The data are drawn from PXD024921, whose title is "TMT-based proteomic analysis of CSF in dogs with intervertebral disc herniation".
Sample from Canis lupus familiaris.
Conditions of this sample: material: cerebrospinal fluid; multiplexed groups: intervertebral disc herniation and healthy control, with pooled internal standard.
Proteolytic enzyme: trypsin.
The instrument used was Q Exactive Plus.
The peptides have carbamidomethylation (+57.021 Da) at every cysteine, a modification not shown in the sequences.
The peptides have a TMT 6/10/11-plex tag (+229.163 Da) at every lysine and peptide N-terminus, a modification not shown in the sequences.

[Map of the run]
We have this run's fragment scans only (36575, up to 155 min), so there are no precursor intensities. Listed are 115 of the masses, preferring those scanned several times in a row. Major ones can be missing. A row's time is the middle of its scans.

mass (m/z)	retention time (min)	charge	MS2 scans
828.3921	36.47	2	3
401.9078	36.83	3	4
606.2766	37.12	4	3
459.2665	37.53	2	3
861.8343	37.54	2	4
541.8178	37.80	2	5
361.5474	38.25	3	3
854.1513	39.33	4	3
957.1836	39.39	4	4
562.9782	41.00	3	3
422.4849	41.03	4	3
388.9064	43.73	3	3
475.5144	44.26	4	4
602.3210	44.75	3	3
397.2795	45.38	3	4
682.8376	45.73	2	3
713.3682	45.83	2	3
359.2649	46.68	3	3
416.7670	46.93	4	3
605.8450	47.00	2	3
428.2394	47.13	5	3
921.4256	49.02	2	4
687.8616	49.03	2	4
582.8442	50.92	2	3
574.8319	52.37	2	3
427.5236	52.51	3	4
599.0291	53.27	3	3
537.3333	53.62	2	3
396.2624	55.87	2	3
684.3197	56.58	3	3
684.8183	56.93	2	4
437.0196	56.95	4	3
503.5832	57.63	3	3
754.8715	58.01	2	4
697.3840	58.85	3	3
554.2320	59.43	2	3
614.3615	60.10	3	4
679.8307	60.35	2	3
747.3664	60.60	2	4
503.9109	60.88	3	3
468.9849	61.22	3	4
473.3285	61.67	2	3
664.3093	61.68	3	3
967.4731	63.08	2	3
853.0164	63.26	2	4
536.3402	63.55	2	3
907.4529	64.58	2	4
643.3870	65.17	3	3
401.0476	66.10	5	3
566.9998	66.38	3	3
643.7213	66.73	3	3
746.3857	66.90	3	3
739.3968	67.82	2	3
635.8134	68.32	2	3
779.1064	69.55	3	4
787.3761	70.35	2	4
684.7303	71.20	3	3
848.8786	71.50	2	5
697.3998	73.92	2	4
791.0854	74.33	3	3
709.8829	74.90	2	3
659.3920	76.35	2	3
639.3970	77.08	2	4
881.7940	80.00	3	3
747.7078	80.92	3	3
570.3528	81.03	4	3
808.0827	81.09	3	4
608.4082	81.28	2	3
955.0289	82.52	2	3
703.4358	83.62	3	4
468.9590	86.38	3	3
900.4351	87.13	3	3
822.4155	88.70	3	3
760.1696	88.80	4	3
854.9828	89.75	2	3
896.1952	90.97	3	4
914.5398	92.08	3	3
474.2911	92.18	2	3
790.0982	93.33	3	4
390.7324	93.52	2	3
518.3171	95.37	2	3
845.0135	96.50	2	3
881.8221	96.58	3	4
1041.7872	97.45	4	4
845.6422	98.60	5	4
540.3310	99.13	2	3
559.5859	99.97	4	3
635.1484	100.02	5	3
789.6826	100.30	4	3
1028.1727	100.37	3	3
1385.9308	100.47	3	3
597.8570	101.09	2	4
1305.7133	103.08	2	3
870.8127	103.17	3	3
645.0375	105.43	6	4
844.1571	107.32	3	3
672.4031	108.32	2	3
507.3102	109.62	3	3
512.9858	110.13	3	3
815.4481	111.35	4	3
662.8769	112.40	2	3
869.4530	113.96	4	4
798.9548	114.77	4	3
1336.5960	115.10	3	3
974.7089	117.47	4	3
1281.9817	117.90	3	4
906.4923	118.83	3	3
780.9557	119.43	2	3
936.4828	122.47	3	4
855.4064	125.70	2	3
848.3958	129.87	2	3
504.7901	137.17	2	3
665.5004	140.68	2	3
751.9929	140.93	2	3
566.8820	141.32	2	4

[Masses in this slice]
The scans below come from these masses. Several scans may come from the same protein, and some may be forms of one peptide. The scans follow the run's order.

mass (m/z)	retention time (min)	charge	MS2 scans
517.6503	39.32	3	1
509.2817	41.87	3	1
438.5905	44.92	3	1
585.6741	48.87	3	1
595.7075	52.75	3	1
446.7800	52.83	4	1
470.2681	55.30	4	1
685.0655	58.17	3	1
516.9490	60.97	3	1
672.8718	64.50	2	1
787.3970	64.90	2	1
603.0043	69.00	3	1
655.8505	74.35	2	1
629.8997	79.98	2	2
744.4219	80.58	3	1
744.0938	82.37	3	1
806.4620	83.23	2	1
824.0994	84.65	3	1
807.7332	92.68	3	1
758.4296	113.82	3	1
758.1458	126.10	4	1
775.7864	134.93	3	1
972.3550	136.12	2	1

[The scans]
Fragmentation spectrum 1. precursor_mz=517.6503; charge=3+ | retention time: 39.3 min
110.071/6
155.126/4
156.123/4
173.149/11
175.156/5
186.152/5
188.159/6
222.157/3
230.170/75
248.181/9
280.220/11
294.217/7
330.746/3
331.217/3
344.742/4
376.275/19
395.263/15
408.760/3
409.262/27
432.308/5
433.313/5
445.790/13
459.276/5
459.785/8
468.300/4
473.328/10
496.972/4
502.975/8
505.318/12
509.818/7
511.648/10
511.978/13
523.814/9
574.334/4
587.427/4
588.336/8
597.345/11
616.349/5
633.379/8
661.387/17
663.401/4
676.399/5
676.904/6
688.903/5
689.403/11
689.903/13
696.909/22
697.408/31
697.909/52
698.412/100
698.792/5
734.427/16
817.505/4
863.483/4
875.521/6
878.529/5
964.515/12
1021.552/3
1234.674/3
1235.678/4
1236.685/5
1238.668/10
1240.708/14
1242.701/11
Suggested sequence: KTETQEK
Confidence in the match: firm, 99%
Other possibilities: n/a
From: Thymosin beta-10 (TMSB10, A0A8I3NKH3)
Assignments: [(376.275, "y1"), (505.318, "y2"), (633.379, "y3"), (734.427, "y4"), (964.515, "y6"), (587.427, "b1"), (294.217, "b1²⁺"), (344.742, "b2²⁺"), (409.262, "b3²⁺"), (459.785, "b4²⁺"), (523.814, "b5²⁺"), (588.336, "b6²⁺"), (616.349, "y3-NH3"), (511.648, "precursor-H2O³⁺"), (511.978, "precursor-NH3³⁺"), (230.170, "intact tag")]

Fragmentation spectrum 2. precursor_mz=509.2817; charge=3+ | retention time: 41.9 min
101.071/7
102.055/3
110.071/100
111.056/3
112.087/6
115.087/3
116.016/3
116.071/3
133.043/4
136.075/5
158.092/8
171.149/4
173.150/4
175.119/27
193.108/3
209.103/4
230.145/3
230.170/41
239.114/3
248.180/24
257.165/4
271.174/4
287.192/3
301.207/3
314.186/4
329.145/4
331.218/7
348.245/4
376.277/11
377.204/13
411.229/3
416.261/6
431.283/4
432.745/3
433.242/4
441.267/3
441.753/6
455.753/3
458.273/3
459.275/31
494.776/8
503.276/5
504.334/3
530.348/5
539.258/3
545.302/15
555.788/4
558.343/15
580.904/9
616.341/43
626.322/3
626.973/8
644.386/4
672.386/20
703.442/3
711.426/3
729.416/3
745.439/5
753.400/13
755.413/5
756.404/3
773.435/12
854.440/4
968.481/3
Suggested sequence: TQVNTHAEQLR
Confidence in the match: firm, 99%
Other possibilities: n/a
From: Apolipoprotein A-IV (APOA4, E2RE76)
Assignments: [(175.119, "y1"), (416.261, "y3"), (545.302, "y4"), (616.341, "y5"), (753.400, "y6"), (377.204, "y6²⁺"), (854.440, "y7"), (968.481, "y8"), (331.218, "b1"), (459.275, "b2"), (558.343, "b3"), (672.386, "b4"), (773.435, "b5"), (455.753, "b6²⁺"), (555.788, "b8²⁺"), (158.092, "y1-NH3"), (271.174, "y2-NH3"), (441.267, "b2-H2O"), (755.413, "b5-H2O"), (756.404, "b5-NH3"), (431.283, "a2"), (530.348, "a3"), (745.439, "a5"), (503.276, "precursor-H2O³⁺"), (209.103, "internal HA"), (239.114, "internal TH"), (329.145, "internal AEQ"), (101.071, "imm. Q"), (102.055, "imm. E"), (110.071, "imm. H"), (112.087, "imm. R-NH3"), (230.170, "intact tag")]

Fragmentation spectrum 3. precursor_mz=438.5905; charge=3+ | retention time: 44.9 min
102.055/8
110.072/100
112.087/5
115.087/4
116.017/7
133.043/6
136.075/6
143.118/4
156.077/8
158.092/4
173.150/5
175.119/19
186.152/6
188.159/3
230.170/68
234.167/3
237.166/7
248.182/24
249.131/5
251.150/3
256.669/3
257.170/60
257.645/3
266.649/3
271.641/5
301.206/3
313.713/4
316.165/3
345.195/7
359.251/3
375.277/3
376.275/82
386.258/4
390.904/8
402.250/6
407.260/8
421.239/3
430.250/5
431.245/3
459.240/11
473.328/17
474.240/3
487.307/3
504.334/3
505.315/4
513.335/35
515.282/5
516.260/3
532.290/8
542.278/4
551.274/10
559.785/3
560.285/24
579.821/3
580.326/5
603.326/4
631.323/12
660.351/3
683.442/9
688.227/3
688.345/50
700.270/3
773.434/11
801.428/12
Suggested sequence: DNTAGLHK
Confidence in the match: firm, 99%
Other possibilities: n/a
From: Apolipoprotein A-IV (APOA4, E2RE76)
Assignments: [(376.275, "y1"), (513.335, "y2"), (257.170, "y2²⁺"), (313.713, "y3²⁺"), (683.442, "y4"), (345.195, "b1"), (459.240, "b2"), (560.285, "b3"), (631.323, "b4"), (688.345, "b5"), (801.428, "b6"), (359.251, "y1-NH3"), (542.278, "b3-H2O"), (431.245, "a2"), (532.290, "a3"), (603.326, "a4"), (660.351, "a5"), (773.434, "a6"), (251.150, "internal LH"), (110.072, "imm. H"), (230.170, "intact tag")]

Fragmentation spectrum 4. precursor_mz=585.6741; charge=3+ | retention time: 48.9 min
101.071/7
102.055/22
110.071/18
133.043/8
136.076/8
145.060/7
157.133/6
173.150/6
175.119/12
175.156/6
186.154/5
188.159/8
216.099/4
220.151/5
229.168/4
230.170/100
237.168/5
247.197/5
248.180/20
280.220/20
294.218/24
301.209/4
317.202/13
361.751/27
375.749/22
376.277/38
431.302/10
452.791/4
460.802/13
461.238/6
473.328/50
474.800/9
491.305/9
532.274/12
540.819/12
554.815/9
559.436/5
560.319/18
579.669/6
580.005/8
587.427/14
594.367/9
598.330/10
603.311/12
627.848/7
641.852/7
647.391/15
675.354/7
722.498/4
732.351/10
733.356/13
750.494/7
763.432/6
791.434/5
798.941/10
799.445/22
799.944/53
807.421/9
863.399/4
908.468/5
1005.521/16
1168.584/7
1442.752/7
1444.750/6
Suggested sequence: KYPTCSSPK
Confidence in the match: firm, 99%
Other possibilities: n/a
From: Receptor-type tyrosine-protein phosphatase zeta (PTPRZ1, A0A8P0SX60)
Assignments: [(376.277, "y1"), (473.328, "y2"), (237.168, "y2²⁺"), (647.391, "y4"), (807.421, "y5"), (908.468, "y6"), (1005.521, "y7"), (1168.584, "y8"), (587.427, "b1"), (294.218, "b1²⁺"), (750.494, "b2"), (375.749, "b2²⁺"), (474.800, "b4²⁺"), (554.815, "b5²⁺"), (598.330, "b6²⁺"), (641.852, "b7²⁺"), (559.436, "a1"), (722.498, "a2"), (579.669, "precursor-H2O³⁺"), (133.043, "imm. C(cam)"), (136.076, "imm. Y"), (230.170, "intact tag"), (580.005, "precursor-H2O³⁺ iso1")]

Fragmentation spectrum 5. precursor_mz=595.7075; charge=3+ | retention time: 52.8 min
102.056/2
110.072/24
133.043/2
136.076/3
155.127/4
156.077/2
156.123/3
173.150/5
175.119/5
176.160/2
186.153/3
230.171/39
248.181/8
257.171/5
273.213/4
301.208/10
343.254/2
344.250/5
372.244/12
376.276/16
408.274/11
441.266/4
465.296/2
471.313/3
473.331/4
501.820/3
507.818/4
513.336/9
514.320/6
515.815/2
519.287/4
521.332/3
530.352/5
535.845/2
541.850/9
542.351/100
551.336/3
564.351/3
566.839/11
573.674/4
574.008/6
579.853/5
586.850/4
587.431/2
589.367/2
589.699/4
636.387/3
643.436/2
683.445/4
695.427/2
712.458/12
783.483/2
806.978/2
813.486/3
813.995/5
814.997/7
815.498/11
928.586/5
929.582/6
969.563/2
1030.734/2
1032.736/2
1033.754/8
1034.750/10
Suggested sequence: LKDNTAGLHK selected as M+1
Confidence in the match: firm, 99%
Other possibilities: n/a
From: Apolipoprotein A-IV (APOA4, E2RE76)
Assignments: [(376.276, "y1"), (513.336, "y2"), (257.171, "y2²⁺"), (683.445, "y4"), (969.563, "y7"), (343.254, "b1"), (408.274, "b3²⁺"), (929.582, "b4"), (465.296, "b4²⁺"), (515.815, "b5²⁺"), (551.336, "b6²⁺"), (579.853, "b7²⁺"), (636.387, "b8²⁺"), (589.367, "precursor-H2O³⁺"), (589.699, "precursor-NH3³⁺"), (110.072, "imm. H"), (230.171, "intact tag")]

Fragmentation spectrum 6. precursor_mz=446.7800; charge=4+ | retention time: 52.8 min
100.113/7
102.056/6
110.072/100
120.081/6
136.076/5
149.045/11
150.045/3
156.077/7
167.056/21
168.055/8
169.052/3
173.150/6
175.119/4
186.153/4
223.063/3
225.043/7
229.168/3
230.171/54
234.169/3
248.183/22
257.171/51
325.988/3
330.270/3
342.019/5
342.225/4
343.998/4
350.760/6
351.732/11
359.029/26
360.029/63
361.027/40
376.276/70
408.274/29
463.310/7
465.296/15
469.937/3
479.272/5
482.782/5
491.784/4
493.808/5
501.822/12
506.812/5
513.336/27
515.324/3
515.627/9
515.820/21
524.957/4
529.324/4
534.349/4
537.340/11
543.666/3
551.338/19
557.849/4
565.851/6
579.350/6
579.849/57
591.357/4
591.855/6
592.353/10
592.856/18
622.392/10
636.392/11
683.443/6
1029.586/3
Against scan 3, this peptide measures about 470.34 Da heavier. Recurring here: that scan's y1, y2, y2²⁺ and y4.
Suggested sequence: LKDNTAGLHK
Confidence in the match: firm, 99%
Other possibilities: n/a
From: Apolipoprotein A-IV (APOA4, E2RE76)
Assignments: [(376.276, "y1"), (513.336, "y2"), (257.171, "y2²⁺"), (683.443, "y4"), (342.225, "y4²⁺"), (350.760, "b2²⁺"), (408.274, "b3²⁺"), (465.296, "b4²⁺"), (515.820, "b5²⁺"), (551.338, "b6²⁺"), (579.849, "b7²⁺"), (636.392, "b8²⁺"), (506.812, "b5-H2O²⁺"), (110.072, "imm. H"), (230.171, "intact tag")]

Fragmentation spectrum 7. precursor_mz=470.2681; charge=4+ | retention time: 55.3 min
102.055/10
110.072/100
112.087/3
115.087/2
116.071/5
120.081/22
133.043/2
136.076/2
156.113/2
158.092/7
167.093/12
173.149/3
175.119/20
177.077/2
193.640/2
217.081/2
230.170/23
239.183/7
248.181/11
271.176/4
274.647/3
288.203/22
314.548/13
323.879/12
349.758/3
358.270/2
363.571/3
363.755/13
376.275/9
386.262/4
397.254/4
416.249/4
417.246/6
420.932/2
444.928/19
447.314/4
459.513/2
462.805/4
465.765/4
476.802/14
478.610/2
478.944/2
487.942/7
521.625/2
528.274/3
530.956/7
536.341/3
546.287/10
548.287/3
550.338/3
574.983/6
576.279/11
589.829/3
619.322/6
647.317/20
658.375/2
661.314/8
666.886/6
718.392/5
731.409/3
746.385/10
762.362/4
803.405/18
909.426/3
Suggested sequence: RKPEFTDEELR
Confidence in the match: fair, 75%
Other possibilities: n/a
Assignments: [(175.119, "y1"), (288.203, "y2"), (417.246, "y3"), (546.287, "y4"), (661.314, "y5"), (762.362, "y6"), (909.426, "y7"), (193.640, "b1²⁺"), (323.879, "b4³⁺"), (666.886, "b7²⁺"), (444.928, "b7³⁺"), (731.409, "b8²⁺"), (487.942, "b8³⁺"), (530.956, "b9³⁺"), (158.092, "y1-NH3"), (271.176, "y2-NH3"), (528.274, "y4-H2O"), (363.755, "b2-NH3²⁺"), (476.802, "b4-NH3²⁺"), (550.338, "b5-NH3²⁺"), (658.375, "b7-NH3²⁺"), (465.765, "precursor-H2O⁴⁺"), (102.055, "imm. E"), (112.087, "imm. R-NH3"), (120.081, "imm. F"), (230.170, "intact tag")]

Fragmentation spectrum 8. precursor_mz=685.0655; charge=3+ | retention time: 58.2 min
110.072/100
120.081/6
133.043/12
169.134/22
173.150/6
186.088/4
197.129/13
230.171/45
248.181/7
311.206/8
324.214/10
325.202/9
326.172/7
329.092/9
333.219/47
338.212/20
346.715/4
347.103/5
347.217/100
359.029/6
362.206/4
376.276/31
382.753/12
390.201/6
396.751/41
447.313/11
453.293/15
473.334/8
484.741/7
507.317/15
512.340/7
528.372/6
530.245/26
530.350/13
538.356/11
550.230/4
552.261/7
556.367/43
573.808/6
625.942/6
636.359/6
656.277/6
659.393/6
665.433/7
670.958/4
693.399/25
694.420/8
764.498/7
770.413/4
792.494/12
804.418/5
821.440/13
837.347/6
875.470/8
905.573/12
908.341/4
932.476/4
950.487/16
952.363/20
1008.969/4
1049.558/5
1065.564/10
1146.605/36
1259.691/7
Suggested sequence: unknown

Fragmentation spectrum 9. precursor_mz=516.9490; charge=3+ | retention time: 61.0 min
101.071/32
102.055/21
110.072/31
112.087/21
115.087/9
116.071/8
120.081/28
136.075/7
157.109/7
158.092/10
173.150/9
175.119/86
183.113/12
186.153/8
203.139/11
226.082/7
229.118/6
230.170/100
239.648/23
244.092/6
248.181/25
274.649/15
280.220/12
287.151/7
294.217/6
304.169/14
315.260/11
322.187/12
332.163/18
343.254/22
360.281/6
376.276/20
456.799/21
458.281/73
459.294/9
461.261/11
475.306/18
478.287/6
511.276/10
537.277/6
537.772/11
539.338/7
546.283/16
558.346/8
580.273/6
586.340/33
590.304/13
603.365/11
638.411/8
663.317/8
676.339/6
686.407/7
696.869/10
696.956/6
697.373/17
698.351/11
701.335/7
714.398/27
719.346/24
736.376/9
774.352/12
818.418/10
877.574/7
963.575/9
Suggested sequence: LDQQVEEFRR
Confidence in the match: firm, 99%
Other possibilities: n/a
From: Apolipoprotein A-IV (APOA4, E2RE76)
Assignments: [(175.119, "y1"), (478.287, "y3"), (239.648, "y3²⁺"), (304.169, "y4²⁺"), (736.376, "y5"), (546.283, "y8²⁺"), (343.254, "b1"), (458.281, "b2"), (586.340, "b3"), (714.398, "b4"), (157.109, "y1-H2O"), (158.092, "y1-NH3"), (461.261, "y3-NH3"), (590.304, "y4-NH3"), (719.346, "y5-NH3"), (818.418, "y6-NH3"), (537.277, "y8-H2O²⁺"), (537.772, "y8-NH3²⁺"), (697.373, "b4-NH3"), (315.260, "a1"), (558.346, "a3"), (686.407, "a4"), (511.276, "precursor-NH3³⁺"), (229.118, "internal VE"), (244.092, "internal DQ"), (101.071, "imm. Q"), (102.055, "imm. E"), (112.087, "imm. R-NH3"), (120.081, "imm. F"), (230.170, "intact tag")]

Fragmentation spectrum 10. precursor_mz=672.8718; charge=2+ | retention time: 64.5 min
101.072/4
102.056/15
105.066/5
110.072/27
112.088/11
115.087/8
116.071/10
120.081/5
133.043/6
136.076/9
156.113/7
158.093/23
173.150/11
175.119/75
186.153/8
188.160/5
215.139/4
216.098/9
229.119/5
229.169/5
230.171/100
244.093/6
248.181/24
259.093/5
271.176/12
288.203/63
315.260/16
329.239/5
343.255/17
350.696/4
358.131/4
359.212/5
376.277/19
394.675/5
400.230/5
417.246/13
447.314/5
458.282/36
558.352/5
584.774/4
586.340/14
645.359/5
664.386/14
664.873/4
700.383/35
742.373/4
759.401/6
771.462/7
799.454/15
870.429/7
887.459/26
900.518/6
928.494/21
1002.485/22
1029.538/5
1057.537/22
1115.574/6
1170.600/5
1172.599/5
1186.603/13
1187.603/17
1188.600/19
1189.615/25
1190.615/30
Suggested sequence: IDQNVEELR
Confidence in the match: firm, 99%
Other possibilities: n/a
From: Apolipoprotein A-IV (APOA4, E2RE76)
Assignments: [(175.119, "y1"), (288.203, "y2"), (417.246, "y3"), (645.359, "y5"), (759.401, "y6"), (887.459, "y7"), (1002.485, "y8"), (343.255, "b1"), (458.282, "b2"), (586.340, "b3"), (700.383, "b4"), (799.454, "b5"), (928.494, "b6"), (1057.537, "b7"), (158.093, "y1-NH3"), (271.176, "y2-NH3"), (742.373, "y6-NH3"), (870.429, "y7-NH3"), (315.260, "a1"), (771.462, "a5"), (1029.538, "a7"), (216.098, "internal DQ-CO"), (229.119, "internal VE"), (244.093, "internal DQ"), (259.093, "internal EE"), (101.072, "imm. Q"), (102.056, "imm. E"), (112.088, "imm. R-NH3"), (230.171, "intact tag")]

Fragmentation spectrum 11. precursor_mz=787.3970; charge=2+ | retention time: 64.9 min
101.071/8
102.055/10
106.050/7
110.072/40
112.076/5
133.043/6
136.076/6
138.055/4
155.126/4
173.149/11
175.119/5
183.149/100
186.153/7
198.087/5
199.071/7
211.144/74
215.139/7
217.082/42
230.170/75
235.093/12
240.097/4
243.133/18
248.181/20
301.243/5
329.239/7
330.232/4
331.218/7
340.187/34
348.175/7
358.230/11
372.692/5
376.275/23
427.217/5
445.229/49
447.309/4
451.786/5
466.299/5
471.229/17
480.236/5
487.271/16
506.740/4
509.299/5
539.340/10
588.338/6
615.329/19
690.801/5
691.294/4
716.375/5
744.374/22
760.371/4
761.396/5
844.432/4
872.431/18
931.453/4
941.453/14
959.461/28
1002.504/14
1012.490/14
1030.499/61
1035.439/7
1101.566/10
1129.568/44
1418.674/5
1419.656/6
Suggested sequence: QEQEQSAVPLES
Confidence in the match: firm, 99%
Other possibilities: n/a
From: Apolipoprotein A-IV (APOA4, E2RE76)
Assignments: [(106.050, "y1"), (235.093, "y2"), (348.175, "y3"), (445.229, "y4"), (358.230, "b1"), (487.271, "b2"), (615.329, "b3"), (744.374, "b4"), (872.431, "b5"), (959.461, "b6"), (1030.499, "b7"), (1129.568, "b8"), (217.082, "y2-H2O"), (427.217, "y4-H2O"), (941.453, "b6-H2O"), (1012.490, "b7-H2O"), (330.232, "a1"), (716.375, "a4"), (844.432, "a5"), (1002.504, "a7"), (1101.566, "a8"), (340.187, "internal PLE"), (101.071, "imm. Q"), (102.055, "imm. E"), (230.170, "intact tag")]

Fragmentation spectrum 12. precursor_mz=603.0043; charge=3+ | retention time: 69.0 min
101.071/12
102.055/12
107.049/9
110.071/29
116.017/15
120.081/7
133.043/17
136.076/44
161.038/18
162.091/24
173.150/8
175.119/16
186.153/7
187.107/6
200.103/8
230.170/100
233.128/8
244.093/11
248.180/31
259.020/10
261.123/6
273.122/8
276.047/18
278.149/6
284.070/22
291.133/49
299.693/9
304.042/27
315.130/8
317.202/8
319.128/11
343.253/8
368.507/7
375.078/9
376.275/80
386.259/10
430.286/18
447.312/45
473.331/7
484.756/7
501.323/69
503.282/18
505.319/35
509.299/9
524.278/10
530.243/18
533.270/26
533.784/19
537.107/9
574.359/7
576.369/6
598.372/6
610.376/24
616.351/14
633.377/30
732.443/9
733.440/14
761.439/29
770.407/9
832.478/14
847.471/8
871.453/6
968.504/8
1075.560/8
Suggested sequence: SLAPYAQDVQEK
Confidence in the match: firm, 99%
Other possibilities: n/a
From: Apolipoprotein A-IV (APOA4, E2RE76)
Assignments: [(376.275, "y1"), (505.319, "y2"), (633.377, "y3"), (732.443, "y4"), (847.471, "y5"), (317.202, "b1"), (430.286, "b2"), (501.323, "b3"), (598.372, "b4"), (761.439, "b5"), (832.478, "b6"), (1075.560, "b8"), (616.351, "y3-NH3"), (473.331, "a3"), (733.440, "a5"), (315.130, "internal AQD"), (101.071, "imm. Q"), (102.055, "imm. E"), (136.076, "imm. Y"), (230.170, "intact tag")]

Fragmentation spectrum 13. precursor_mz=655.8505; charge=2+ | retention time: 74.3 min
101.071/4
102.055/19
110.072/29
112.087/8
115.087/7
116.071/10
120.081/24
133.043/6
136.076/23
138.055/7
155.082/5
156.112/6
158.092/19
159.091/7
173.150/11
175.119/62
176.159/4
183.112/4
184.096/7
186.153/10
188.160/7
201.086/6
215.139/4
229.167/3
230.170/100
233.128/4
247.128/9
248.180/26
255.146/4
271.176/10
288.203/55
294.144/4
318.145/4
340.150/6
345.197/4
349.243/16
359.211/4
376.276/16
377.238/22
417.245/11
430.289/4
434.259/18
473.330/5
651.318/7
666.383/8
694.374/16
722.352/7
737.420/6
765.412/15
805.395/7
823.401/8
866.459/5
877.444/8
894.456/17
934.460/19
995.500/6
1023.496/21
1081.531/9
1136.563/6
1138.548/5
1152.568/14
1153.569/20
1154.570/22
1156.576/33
Suggested sequence: FGPYAEELR
Confidence in the match: firm, 99%
Other possibilities: n/a
From: a variant or close relative of Apolipoprotein A-IV (APOA4, E2RE76)
Assignments: [(175.119, "y1"), (288.203, "y2"), (417.245, "y3"), (877.444, "y7"), (934.460, "y8"), (377.238, "b1"), (434.259, "b2"), (694.374, "b4"), (765.412, "b5"), (894.456, "b6"), (1023.496, "b7"), (158.092, "y1-NH3"), (271.176, "y2-NH3"), (349.243, "a1"), (666.383, "a4"), (737.420, "a5"), (866.459, "a6"), (995.500, "a7"), (155.082, "internal GP"), (201.086, "internal AE"), (318.145, "internal GPY"), (102.055, "imm. E"), (112.087, "imm. R-NH3"), (120.081, "imm. F"), (136.076, "imm. Y"), (230.170, "intact tag")]

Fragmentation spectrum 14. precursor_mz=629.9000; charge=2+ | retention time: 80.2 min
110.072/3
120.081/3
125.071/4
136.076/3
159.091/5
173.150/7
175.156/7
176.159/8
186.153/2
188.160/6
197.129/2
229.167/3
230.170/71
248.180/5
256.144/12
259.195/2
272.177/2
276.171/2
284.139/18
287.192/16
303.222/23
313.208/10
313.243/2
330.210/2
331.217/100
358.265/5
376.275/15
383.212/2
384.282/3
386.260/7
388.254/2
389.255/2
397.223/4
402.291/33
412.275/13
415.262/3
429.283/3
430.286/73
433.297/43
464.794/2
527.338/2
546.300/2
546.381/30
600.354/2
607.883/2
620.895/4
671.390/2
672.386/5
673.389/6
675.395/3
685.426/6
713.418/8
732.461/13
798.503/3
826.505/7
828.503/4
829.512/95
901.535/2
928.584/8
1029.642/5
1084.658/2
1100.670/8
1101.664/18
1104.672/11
Suggested sequence: no peptide assigned

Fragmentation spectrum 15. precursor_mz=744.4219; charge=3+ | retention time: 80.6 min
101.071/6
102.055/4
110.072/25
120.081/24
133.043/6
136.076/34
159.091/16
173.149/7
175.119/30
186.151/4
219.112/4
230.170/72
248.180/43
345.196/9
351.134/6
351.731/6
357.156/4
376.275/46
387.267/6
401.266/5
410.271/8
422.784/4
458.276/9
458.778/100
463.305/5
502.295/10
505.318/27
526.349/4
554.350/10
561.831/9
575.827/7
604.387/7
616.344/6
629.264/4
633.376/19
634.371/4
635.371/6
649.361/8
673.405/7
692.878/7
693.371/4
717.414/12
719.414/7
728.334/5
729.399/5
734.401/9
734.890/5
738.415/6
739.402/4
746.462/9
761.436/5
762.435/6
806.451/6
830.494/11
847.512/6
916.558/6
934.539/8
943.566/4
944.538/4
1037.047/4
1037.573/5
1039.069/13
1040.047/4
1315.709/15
Suggested sequence: DKVN(+0.98)SFFSTLQEK
Confidence in the match: firm, 99%
Other possibilities: n/a
From: Apolipoprotein A-IV (APOA4, E2RE76)
Assignments: [(376.275, "y1"), (505.318, "y2"), (633.376, "y3"), (746.462, "y4"), (847.512, "y5"), (934.539, "y6"), (1315.709, "y9"), (345.196, "b1"), (351.731, "b2²⁺"), (401.266, "b3²⁺"), (916.558, "b4"), (458.778, "b4²⁺"), (502.295, "b5²⁺"), (575.827, "b6²⁺"), (649.361, "b7²⁺"), (692.878, "b8²⁺"), (616.344, "y3-NH3"), (734.401, "b9-H2O²⁺"), (734.890, "b9-NH3²⁺"), (738.415, "precursor-H2O³⁺"), (101.071, "imm. Q"), (102.055, "imm. E"), (120.081, "imm. F"), (230.170, "intact tag")]

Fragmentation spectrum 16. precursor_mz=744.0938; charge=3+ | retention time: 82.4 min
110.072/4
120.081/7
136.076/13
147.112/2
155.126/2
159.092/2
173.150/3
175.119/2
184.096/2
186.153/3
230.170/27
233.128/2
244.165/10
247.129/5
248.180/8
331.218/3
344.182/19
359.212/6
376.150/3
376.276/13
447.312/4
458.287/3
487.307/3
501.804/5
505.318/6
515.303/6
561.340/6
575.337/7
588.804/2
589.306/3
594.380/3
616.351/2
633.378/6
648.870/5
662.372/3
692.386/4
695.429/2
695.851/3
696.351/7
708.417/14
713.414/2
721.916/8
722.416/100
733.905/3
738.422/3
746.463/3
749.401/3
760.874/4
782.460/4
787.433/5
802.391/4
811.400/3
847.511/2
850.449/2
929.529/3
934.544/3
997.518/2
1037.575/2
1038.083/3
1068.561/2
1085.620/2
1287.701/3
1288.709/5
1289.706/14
Against scan 15, the neutral mass is about 0.98 Da lighter. The peaks in common include scan 15's y1, y2, y3, y4, y5 and y6. Moved by the same mass, divided by the ion's charge: that scan's b4²⁺ to 458.287, b5²⁺ to 501.804, b6²⁺ to 575.337, b7²⁺ to 648.870, b8²⁺ to 692.386.
Suggested sequence: DKVNSFFSTLQEK
Confidence in the match: firm, 99%
Other possibilities: n/a
From: Apolipoprotein A-IV (APOA4, E2RE76)
Assignments: [(376.276, "y1"), (505.318, "y2"), (633.378, "y3"), (746.463, "y4"), (847.511, "y5"), (934.544, "y6"), (458.287, "b4²⁺"), (501.804, "b5²⁺"), (575.337, "b6²⁺"), (648.870, "b7²⁺"), (692.386, "b8²⁺"), (487.307, "y2-H2O"), (616.351, "y3-NH3"), (733.905, "b9-H2O²⁺"), (738.422, "precursor-NH3³⁺"), (120.081, "imm. F"), (230.170, "intact tag")]

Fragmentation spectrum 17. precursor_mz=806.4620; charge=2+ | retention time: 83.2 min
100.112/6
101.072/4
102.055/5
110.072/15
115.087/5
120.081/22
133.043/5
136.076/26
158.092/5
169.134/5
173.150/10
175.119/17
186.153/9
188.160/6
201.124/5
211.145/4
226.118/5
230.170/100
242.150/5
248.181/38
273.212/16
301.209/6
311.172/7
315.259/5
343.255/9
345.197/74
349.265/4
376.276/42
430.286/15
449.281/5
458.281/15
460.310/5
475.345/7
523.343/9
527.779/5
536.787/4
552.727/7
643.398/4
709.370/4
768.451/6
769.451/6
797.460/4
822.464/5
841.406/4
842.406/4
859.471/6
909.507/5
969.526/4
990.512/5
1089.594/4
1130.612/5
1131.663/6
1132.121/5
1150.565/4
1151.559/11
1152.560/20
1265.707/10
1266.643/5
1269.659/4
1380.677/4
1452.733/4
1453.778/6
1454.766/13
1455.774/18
Suggested sequence: LSGGVSEMVFK
Confidence in the match: firm, 99%
Other possibilities: n/a
From: Receptor-type tyrosine-protein phosphatase zeta (PTPRZ1, A0A8P0SX60)
Assignments: [(376.276, "y1"), (523.343, "y2"), (969.526, "y6"), (1269.659, "y10"), (343.255, "b1"), (430.286, "b2"), (643.398, "b5"), (859.471, "b7"), (990.512, "b8"), (315.259, "a1"), (797.460, "precursor-H2O²⁺"), (102.055, "imm. E"), (120.081, "imm. F"), (230.170, "intact tag")]

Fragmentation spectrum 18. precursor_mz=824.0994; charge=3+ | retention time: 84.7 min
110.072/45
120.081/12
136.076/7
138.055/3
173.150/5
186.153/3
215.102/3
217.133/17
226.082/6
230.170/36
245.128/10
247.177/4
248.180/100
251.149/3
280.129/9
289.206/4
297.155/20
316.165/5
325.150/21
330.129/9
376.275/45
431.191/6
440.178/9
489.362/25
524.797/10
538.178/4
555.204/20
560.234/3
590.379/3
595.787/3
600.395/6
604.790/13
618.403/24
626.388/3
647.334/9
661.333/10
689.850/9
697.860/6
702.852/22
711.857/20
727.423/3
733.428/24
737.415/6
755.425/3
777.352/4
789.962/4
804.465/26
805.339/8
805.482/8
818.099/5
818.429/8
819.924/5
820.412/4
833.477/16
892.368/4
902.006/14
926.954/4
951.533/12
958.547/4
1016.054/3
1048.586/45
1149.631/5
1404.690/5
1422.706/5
Suggested sequence: QN(-17.03)VDDLHSSLTPFADELK
Confidence in the match: speculative, 35%
Other possibilities: Q(-17.03)NVDDLHSSLTPFADELK (speculative, 35%)
The fragments leave the site open.
From: Apolipoprotein A-IV (APOA4, E2RE76), if the peptide is right
Assignments, taking the likeliest candidate: [(376.275, "y1"), (489.362, "y2"), (618.403, "y3"), (733.428, "y4"), (804.465, "y5"), (951.533, "y6"), (1048.586, "y7"), (524.797, "y7²⁺"), (1149.631, "y8"), (604.790, "b9²⁺"), (661.333, "b10²⁺"), (1422.706, "b11"), (711.857, "b11²⁺"), (926.954, "b15²⁺"), (600.395, "y3-H2O"), (595.787, "b9-H2O²⁺"), (1404.690, "b11-H2O"), (702.852, "b11-H2O²⁺"), (818.099, "precursor-H2O³⁺"), (818.429, "precursor-NH3³⁺"), (215.102, "internal VD"), (217.133, "internal PF-CO"), (245.128, "internal PF"), (251.149, "internal LH"), (316.165, "internal PFA"), (330.129, "internal VDD"), (431.191, "internal PFAD"), (560.234, "internal PFADE"), (110.072, "imm. H"), (120.081, "imm. F"), (230.170, "intact tag")]

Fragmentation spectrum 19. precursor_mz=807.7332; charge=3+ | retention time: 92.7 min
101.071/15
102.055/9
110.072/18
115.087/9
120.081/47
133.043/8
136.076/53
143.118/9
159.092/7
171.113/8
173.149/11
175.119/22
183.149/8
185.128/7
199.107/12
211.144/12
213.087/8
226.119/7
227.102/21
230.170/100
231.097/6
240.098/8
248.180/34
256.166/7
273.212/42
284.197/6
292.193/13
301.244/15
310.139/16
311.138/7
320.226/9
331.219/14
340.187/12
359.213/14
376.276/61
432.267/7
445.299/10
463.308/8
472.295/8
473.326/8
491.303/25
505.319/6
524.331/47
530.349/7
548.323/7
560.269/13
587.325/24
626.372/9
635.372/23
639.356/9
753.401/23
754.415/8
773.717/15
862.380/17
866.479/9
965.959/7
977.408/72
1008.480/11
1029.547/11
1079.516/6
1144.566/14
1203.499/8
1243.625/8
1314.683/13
Suggested sequence: unidentified

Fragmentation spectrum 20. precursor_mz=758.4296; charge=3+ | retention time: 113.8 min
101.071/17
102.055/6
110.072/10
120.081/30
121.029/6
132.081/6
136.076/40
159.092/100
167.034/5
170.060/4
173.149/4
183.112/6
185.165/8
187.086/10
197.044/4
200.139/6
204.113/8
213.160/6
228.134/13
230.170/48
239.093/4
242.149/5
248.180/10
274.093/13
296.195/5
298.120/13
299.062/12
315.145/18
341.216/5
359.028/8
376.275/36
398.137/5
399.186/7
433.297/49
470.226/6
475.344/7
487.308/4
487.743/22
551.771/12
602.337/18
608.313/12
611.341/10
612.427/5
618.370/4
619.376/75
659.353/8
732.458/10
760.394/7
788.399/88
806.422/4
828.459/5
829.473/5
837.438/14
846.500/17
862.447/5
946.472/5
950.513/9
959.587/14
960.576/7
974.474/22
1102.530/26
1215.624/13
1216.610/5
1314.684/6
Suggested sequence: GLSDGEWQIVLNIWGK
Confidence in the match: tentative, 50%
Other possibilities: GLSDGEWQLVLNIWGK (tentative, 50%)
I/L variants: identical fragment masses.
From: Myoglobin (MB, P63113)
Assignments, taking the likeliest candidate: [(376.275, "y1"), (433.297, "y2"), (619.376, "y3"), (732.458, "y4"), (846.500, "y5"), (959.587, "y6"), (487.308, "b3"), (602.337, "b4"), (659.353, "b5"), (788.399, "b6"), (974.474, "b7"), (1102.530, "b8"), (1215.624, "b9"), (1314.684, "b10"), (829.473, "y5-NH3"), (185.165, "internal IV-CO"), (200.139, "internal LN-CO"), (213.160, "internal IV"), (228.134, "internal LN"), (242.149, "internal QI"), (315.145, "internal WQ"), (341.216, "internal QIV"), (101.071, "imm. Q"), (102.055, "imm. E"), (159.092, "imm. W"), (230.170, "intact tag")]

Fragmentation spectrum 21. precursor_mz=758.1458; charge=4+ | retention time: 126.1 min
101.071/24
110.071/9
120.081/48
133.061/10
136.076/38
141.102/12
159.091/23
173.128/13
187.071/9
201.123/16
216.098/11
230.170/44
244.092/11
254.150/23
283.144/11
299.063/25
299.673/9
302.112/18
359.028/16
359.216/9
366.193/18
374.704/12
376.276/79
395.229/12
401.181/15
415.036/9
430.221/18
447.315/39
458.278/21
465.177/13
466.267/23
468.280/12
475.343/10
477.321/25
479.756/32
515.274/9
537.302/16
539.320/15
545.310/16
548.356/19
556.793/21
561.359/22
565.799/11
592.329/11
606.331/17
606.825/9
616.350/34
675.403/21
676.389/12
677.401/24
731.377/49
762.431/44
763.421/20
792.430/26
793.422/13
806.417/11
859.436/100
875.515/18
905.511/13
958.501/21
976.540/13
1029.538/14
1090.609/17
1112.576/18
Suggested sequence: EVSADQVATVVWDYFSQLSNNAK
Confidence in the match: firm, 99%
Other possibilities: n/a
From: Apolipoprotein A-IV (APOA4, E2RE76)
Assignments: [(376.276, "y1"), (447.315, "y2"), (561.359, "y3"), (675.403, "y4"), (762.431, "y5"), (875.515, "y6"), (1090.609, "y8"), (359.216, "b1"), (458.278, "b2"), (545.310, "b3"), (616.350, "b4"), (731.377, "b5"), (859.436, "b6"), (958.501, "b7"), (1029.538, "b8"), (537.302, "y8-NH3²⁺"), (1112.576, "b9-H2O"), (173.128, "internal TV-CO"), (187.071, "internal AD"), (201.123, "internal TV"), (216.098, "internal SQ"), (244.092, "internal DQ"), (302.112, "internal WD"), (401.181, "internal VWD"), (465.177, "internal WDY"), (101.071, "imm. Q"), (120.081, "imm. F"), (136.076, "imm. Y"), (159.091, "imm. W"), (230.170, "intact tag")]

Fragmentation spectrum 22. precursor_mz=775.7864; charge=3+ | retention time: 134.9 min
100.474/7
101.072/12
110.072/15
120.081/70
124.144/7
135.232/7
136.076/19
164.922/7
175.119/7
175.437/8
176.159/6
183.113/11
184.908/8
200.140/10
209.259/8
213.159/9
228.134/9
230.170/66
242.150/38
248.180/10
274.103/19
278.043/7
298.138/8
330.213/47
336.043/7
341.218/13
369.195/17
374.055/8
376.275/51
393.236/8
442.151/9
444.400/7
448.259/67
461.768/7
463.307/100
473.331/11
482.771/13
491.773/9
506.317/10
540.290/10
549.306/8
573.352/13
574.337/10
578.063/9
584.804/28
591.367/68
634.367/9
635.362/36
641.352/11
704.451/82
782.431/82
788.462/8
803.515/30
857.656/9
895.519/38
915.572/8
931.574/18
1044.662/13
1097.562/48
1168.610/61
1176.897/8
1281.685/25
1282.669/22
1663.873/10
Suggested sequence: YLEFISDAIIQVLQSK
Confidence in the match: firm, 99%
Other possibilities: n/a
From: Myoglobin (MB, P63113)
Assignments: [(376.275, "y1"), (463.307, "y2"), (591.367, "y3"), (704.451, "y4"), (803.515, "y5"), (931.574, "y6"), (1044.662, "y7"), (393.236, "b1"), (506.317, "b2"), (635.362, "b3"), (782.431, "b4"), (895.519, "b5"), (1097.562, "b7"), (1168.610, "b8"), (1281.685, "b9"), (573.352, "y3-H2O"), (574.337, "y3-NH3"), (200.140, "internal QV-CO"), (213.159, "internal VL"), (228.134, "internal QV"), (242.150, "internal IQ"), (274.103, "internal SDA"), (341.218, "internal IQV"), (101.072, "imm. Q"), (120.081, "imm. F"), (136.076, "imm. Y"), (230.170, "intact tag")]

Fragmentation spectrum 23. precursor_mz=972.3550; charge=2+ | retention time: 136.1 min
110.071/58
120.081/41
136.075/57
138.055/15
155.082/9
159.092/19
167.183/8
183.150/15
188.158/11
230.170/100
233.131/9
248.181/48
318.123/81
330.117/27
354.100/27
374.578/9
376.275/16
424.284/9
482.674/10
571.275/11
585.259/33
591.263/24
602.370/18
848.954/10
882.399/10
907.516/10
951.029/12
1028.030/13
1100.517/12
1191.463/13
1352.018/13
Suggested sequence: unidentified

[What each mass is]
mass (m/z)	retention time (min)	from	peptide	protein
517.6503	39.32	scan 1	KTETQEK	TMSB10
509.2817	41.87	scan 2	TQVNTHAEQLR	APOA4
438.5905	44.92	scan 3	DNTAGLHK	APOA4
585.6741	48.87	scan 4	KYPTCSSPK	PTPRZ1
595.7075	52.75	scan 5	LKDNTAGLHK selected as M+1	APOA4
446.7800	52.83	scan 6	LKDNTAGLHK	APOA4
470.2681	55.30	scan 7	RKPEFTDEELR (uncertain)	-
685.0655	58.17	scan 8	unknown	-
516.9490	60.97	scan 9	LDQQVEEFRR	APOA4
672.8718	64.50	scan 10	IDQNVEELR	APOA4
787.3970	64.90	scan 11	QEQEQSAVPLES	APOA4
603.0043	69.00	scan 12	SLAPYAQDVQEK	APOA4
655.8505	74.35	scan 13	FGPYAEELR	a variant or close relative of APOA4
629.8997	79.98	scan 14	unknown	-
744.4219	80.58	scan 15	DKVN(+0.98)SFFSTLQEK	APOA4
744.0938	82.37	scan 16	DKVNSFFSTLQEK	APOA4
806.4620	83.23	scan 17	LSGGVSEMVFK	PTPRZ1
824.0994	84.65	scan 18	QN(-17.03)VDDLHSSLTPFADELK (only a guess)	APOA4, if the peptide is right
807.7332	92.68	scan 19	unknown	-
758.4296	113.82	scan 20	GLSDGEWQIVLNIWGK (I or L uncertain)	MB
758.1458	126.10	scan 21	EVSADQVATVVWDYFSQLSNNAK	APOA4
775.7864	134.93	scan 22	YLEFISDAIIQVLQSK	MB
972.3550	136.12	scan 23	unknown	-

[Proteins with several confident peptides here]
- Scans 2, 3, 5, 6, 9, 10, 11, 12, 13, 15, 16 and 21: 10 peptides of Apolipoprotein A-IV (APOA4, E2RE76) or of its close relatives. Scan 18 may belong here too.
- Scans 4 and 17: 2 peptides of Receptor-type tyrosine-protein phosphatase zeta (PTPRZ1, A0A8P0SX60). These scans cover residues 83-91 and 143-153 of its 2314 residues.
- Scans 20 and 22: 2 peptides of Myoglobin (MB, P63113). These scans cover residues 2-17 and 104-119 of its 154 residues.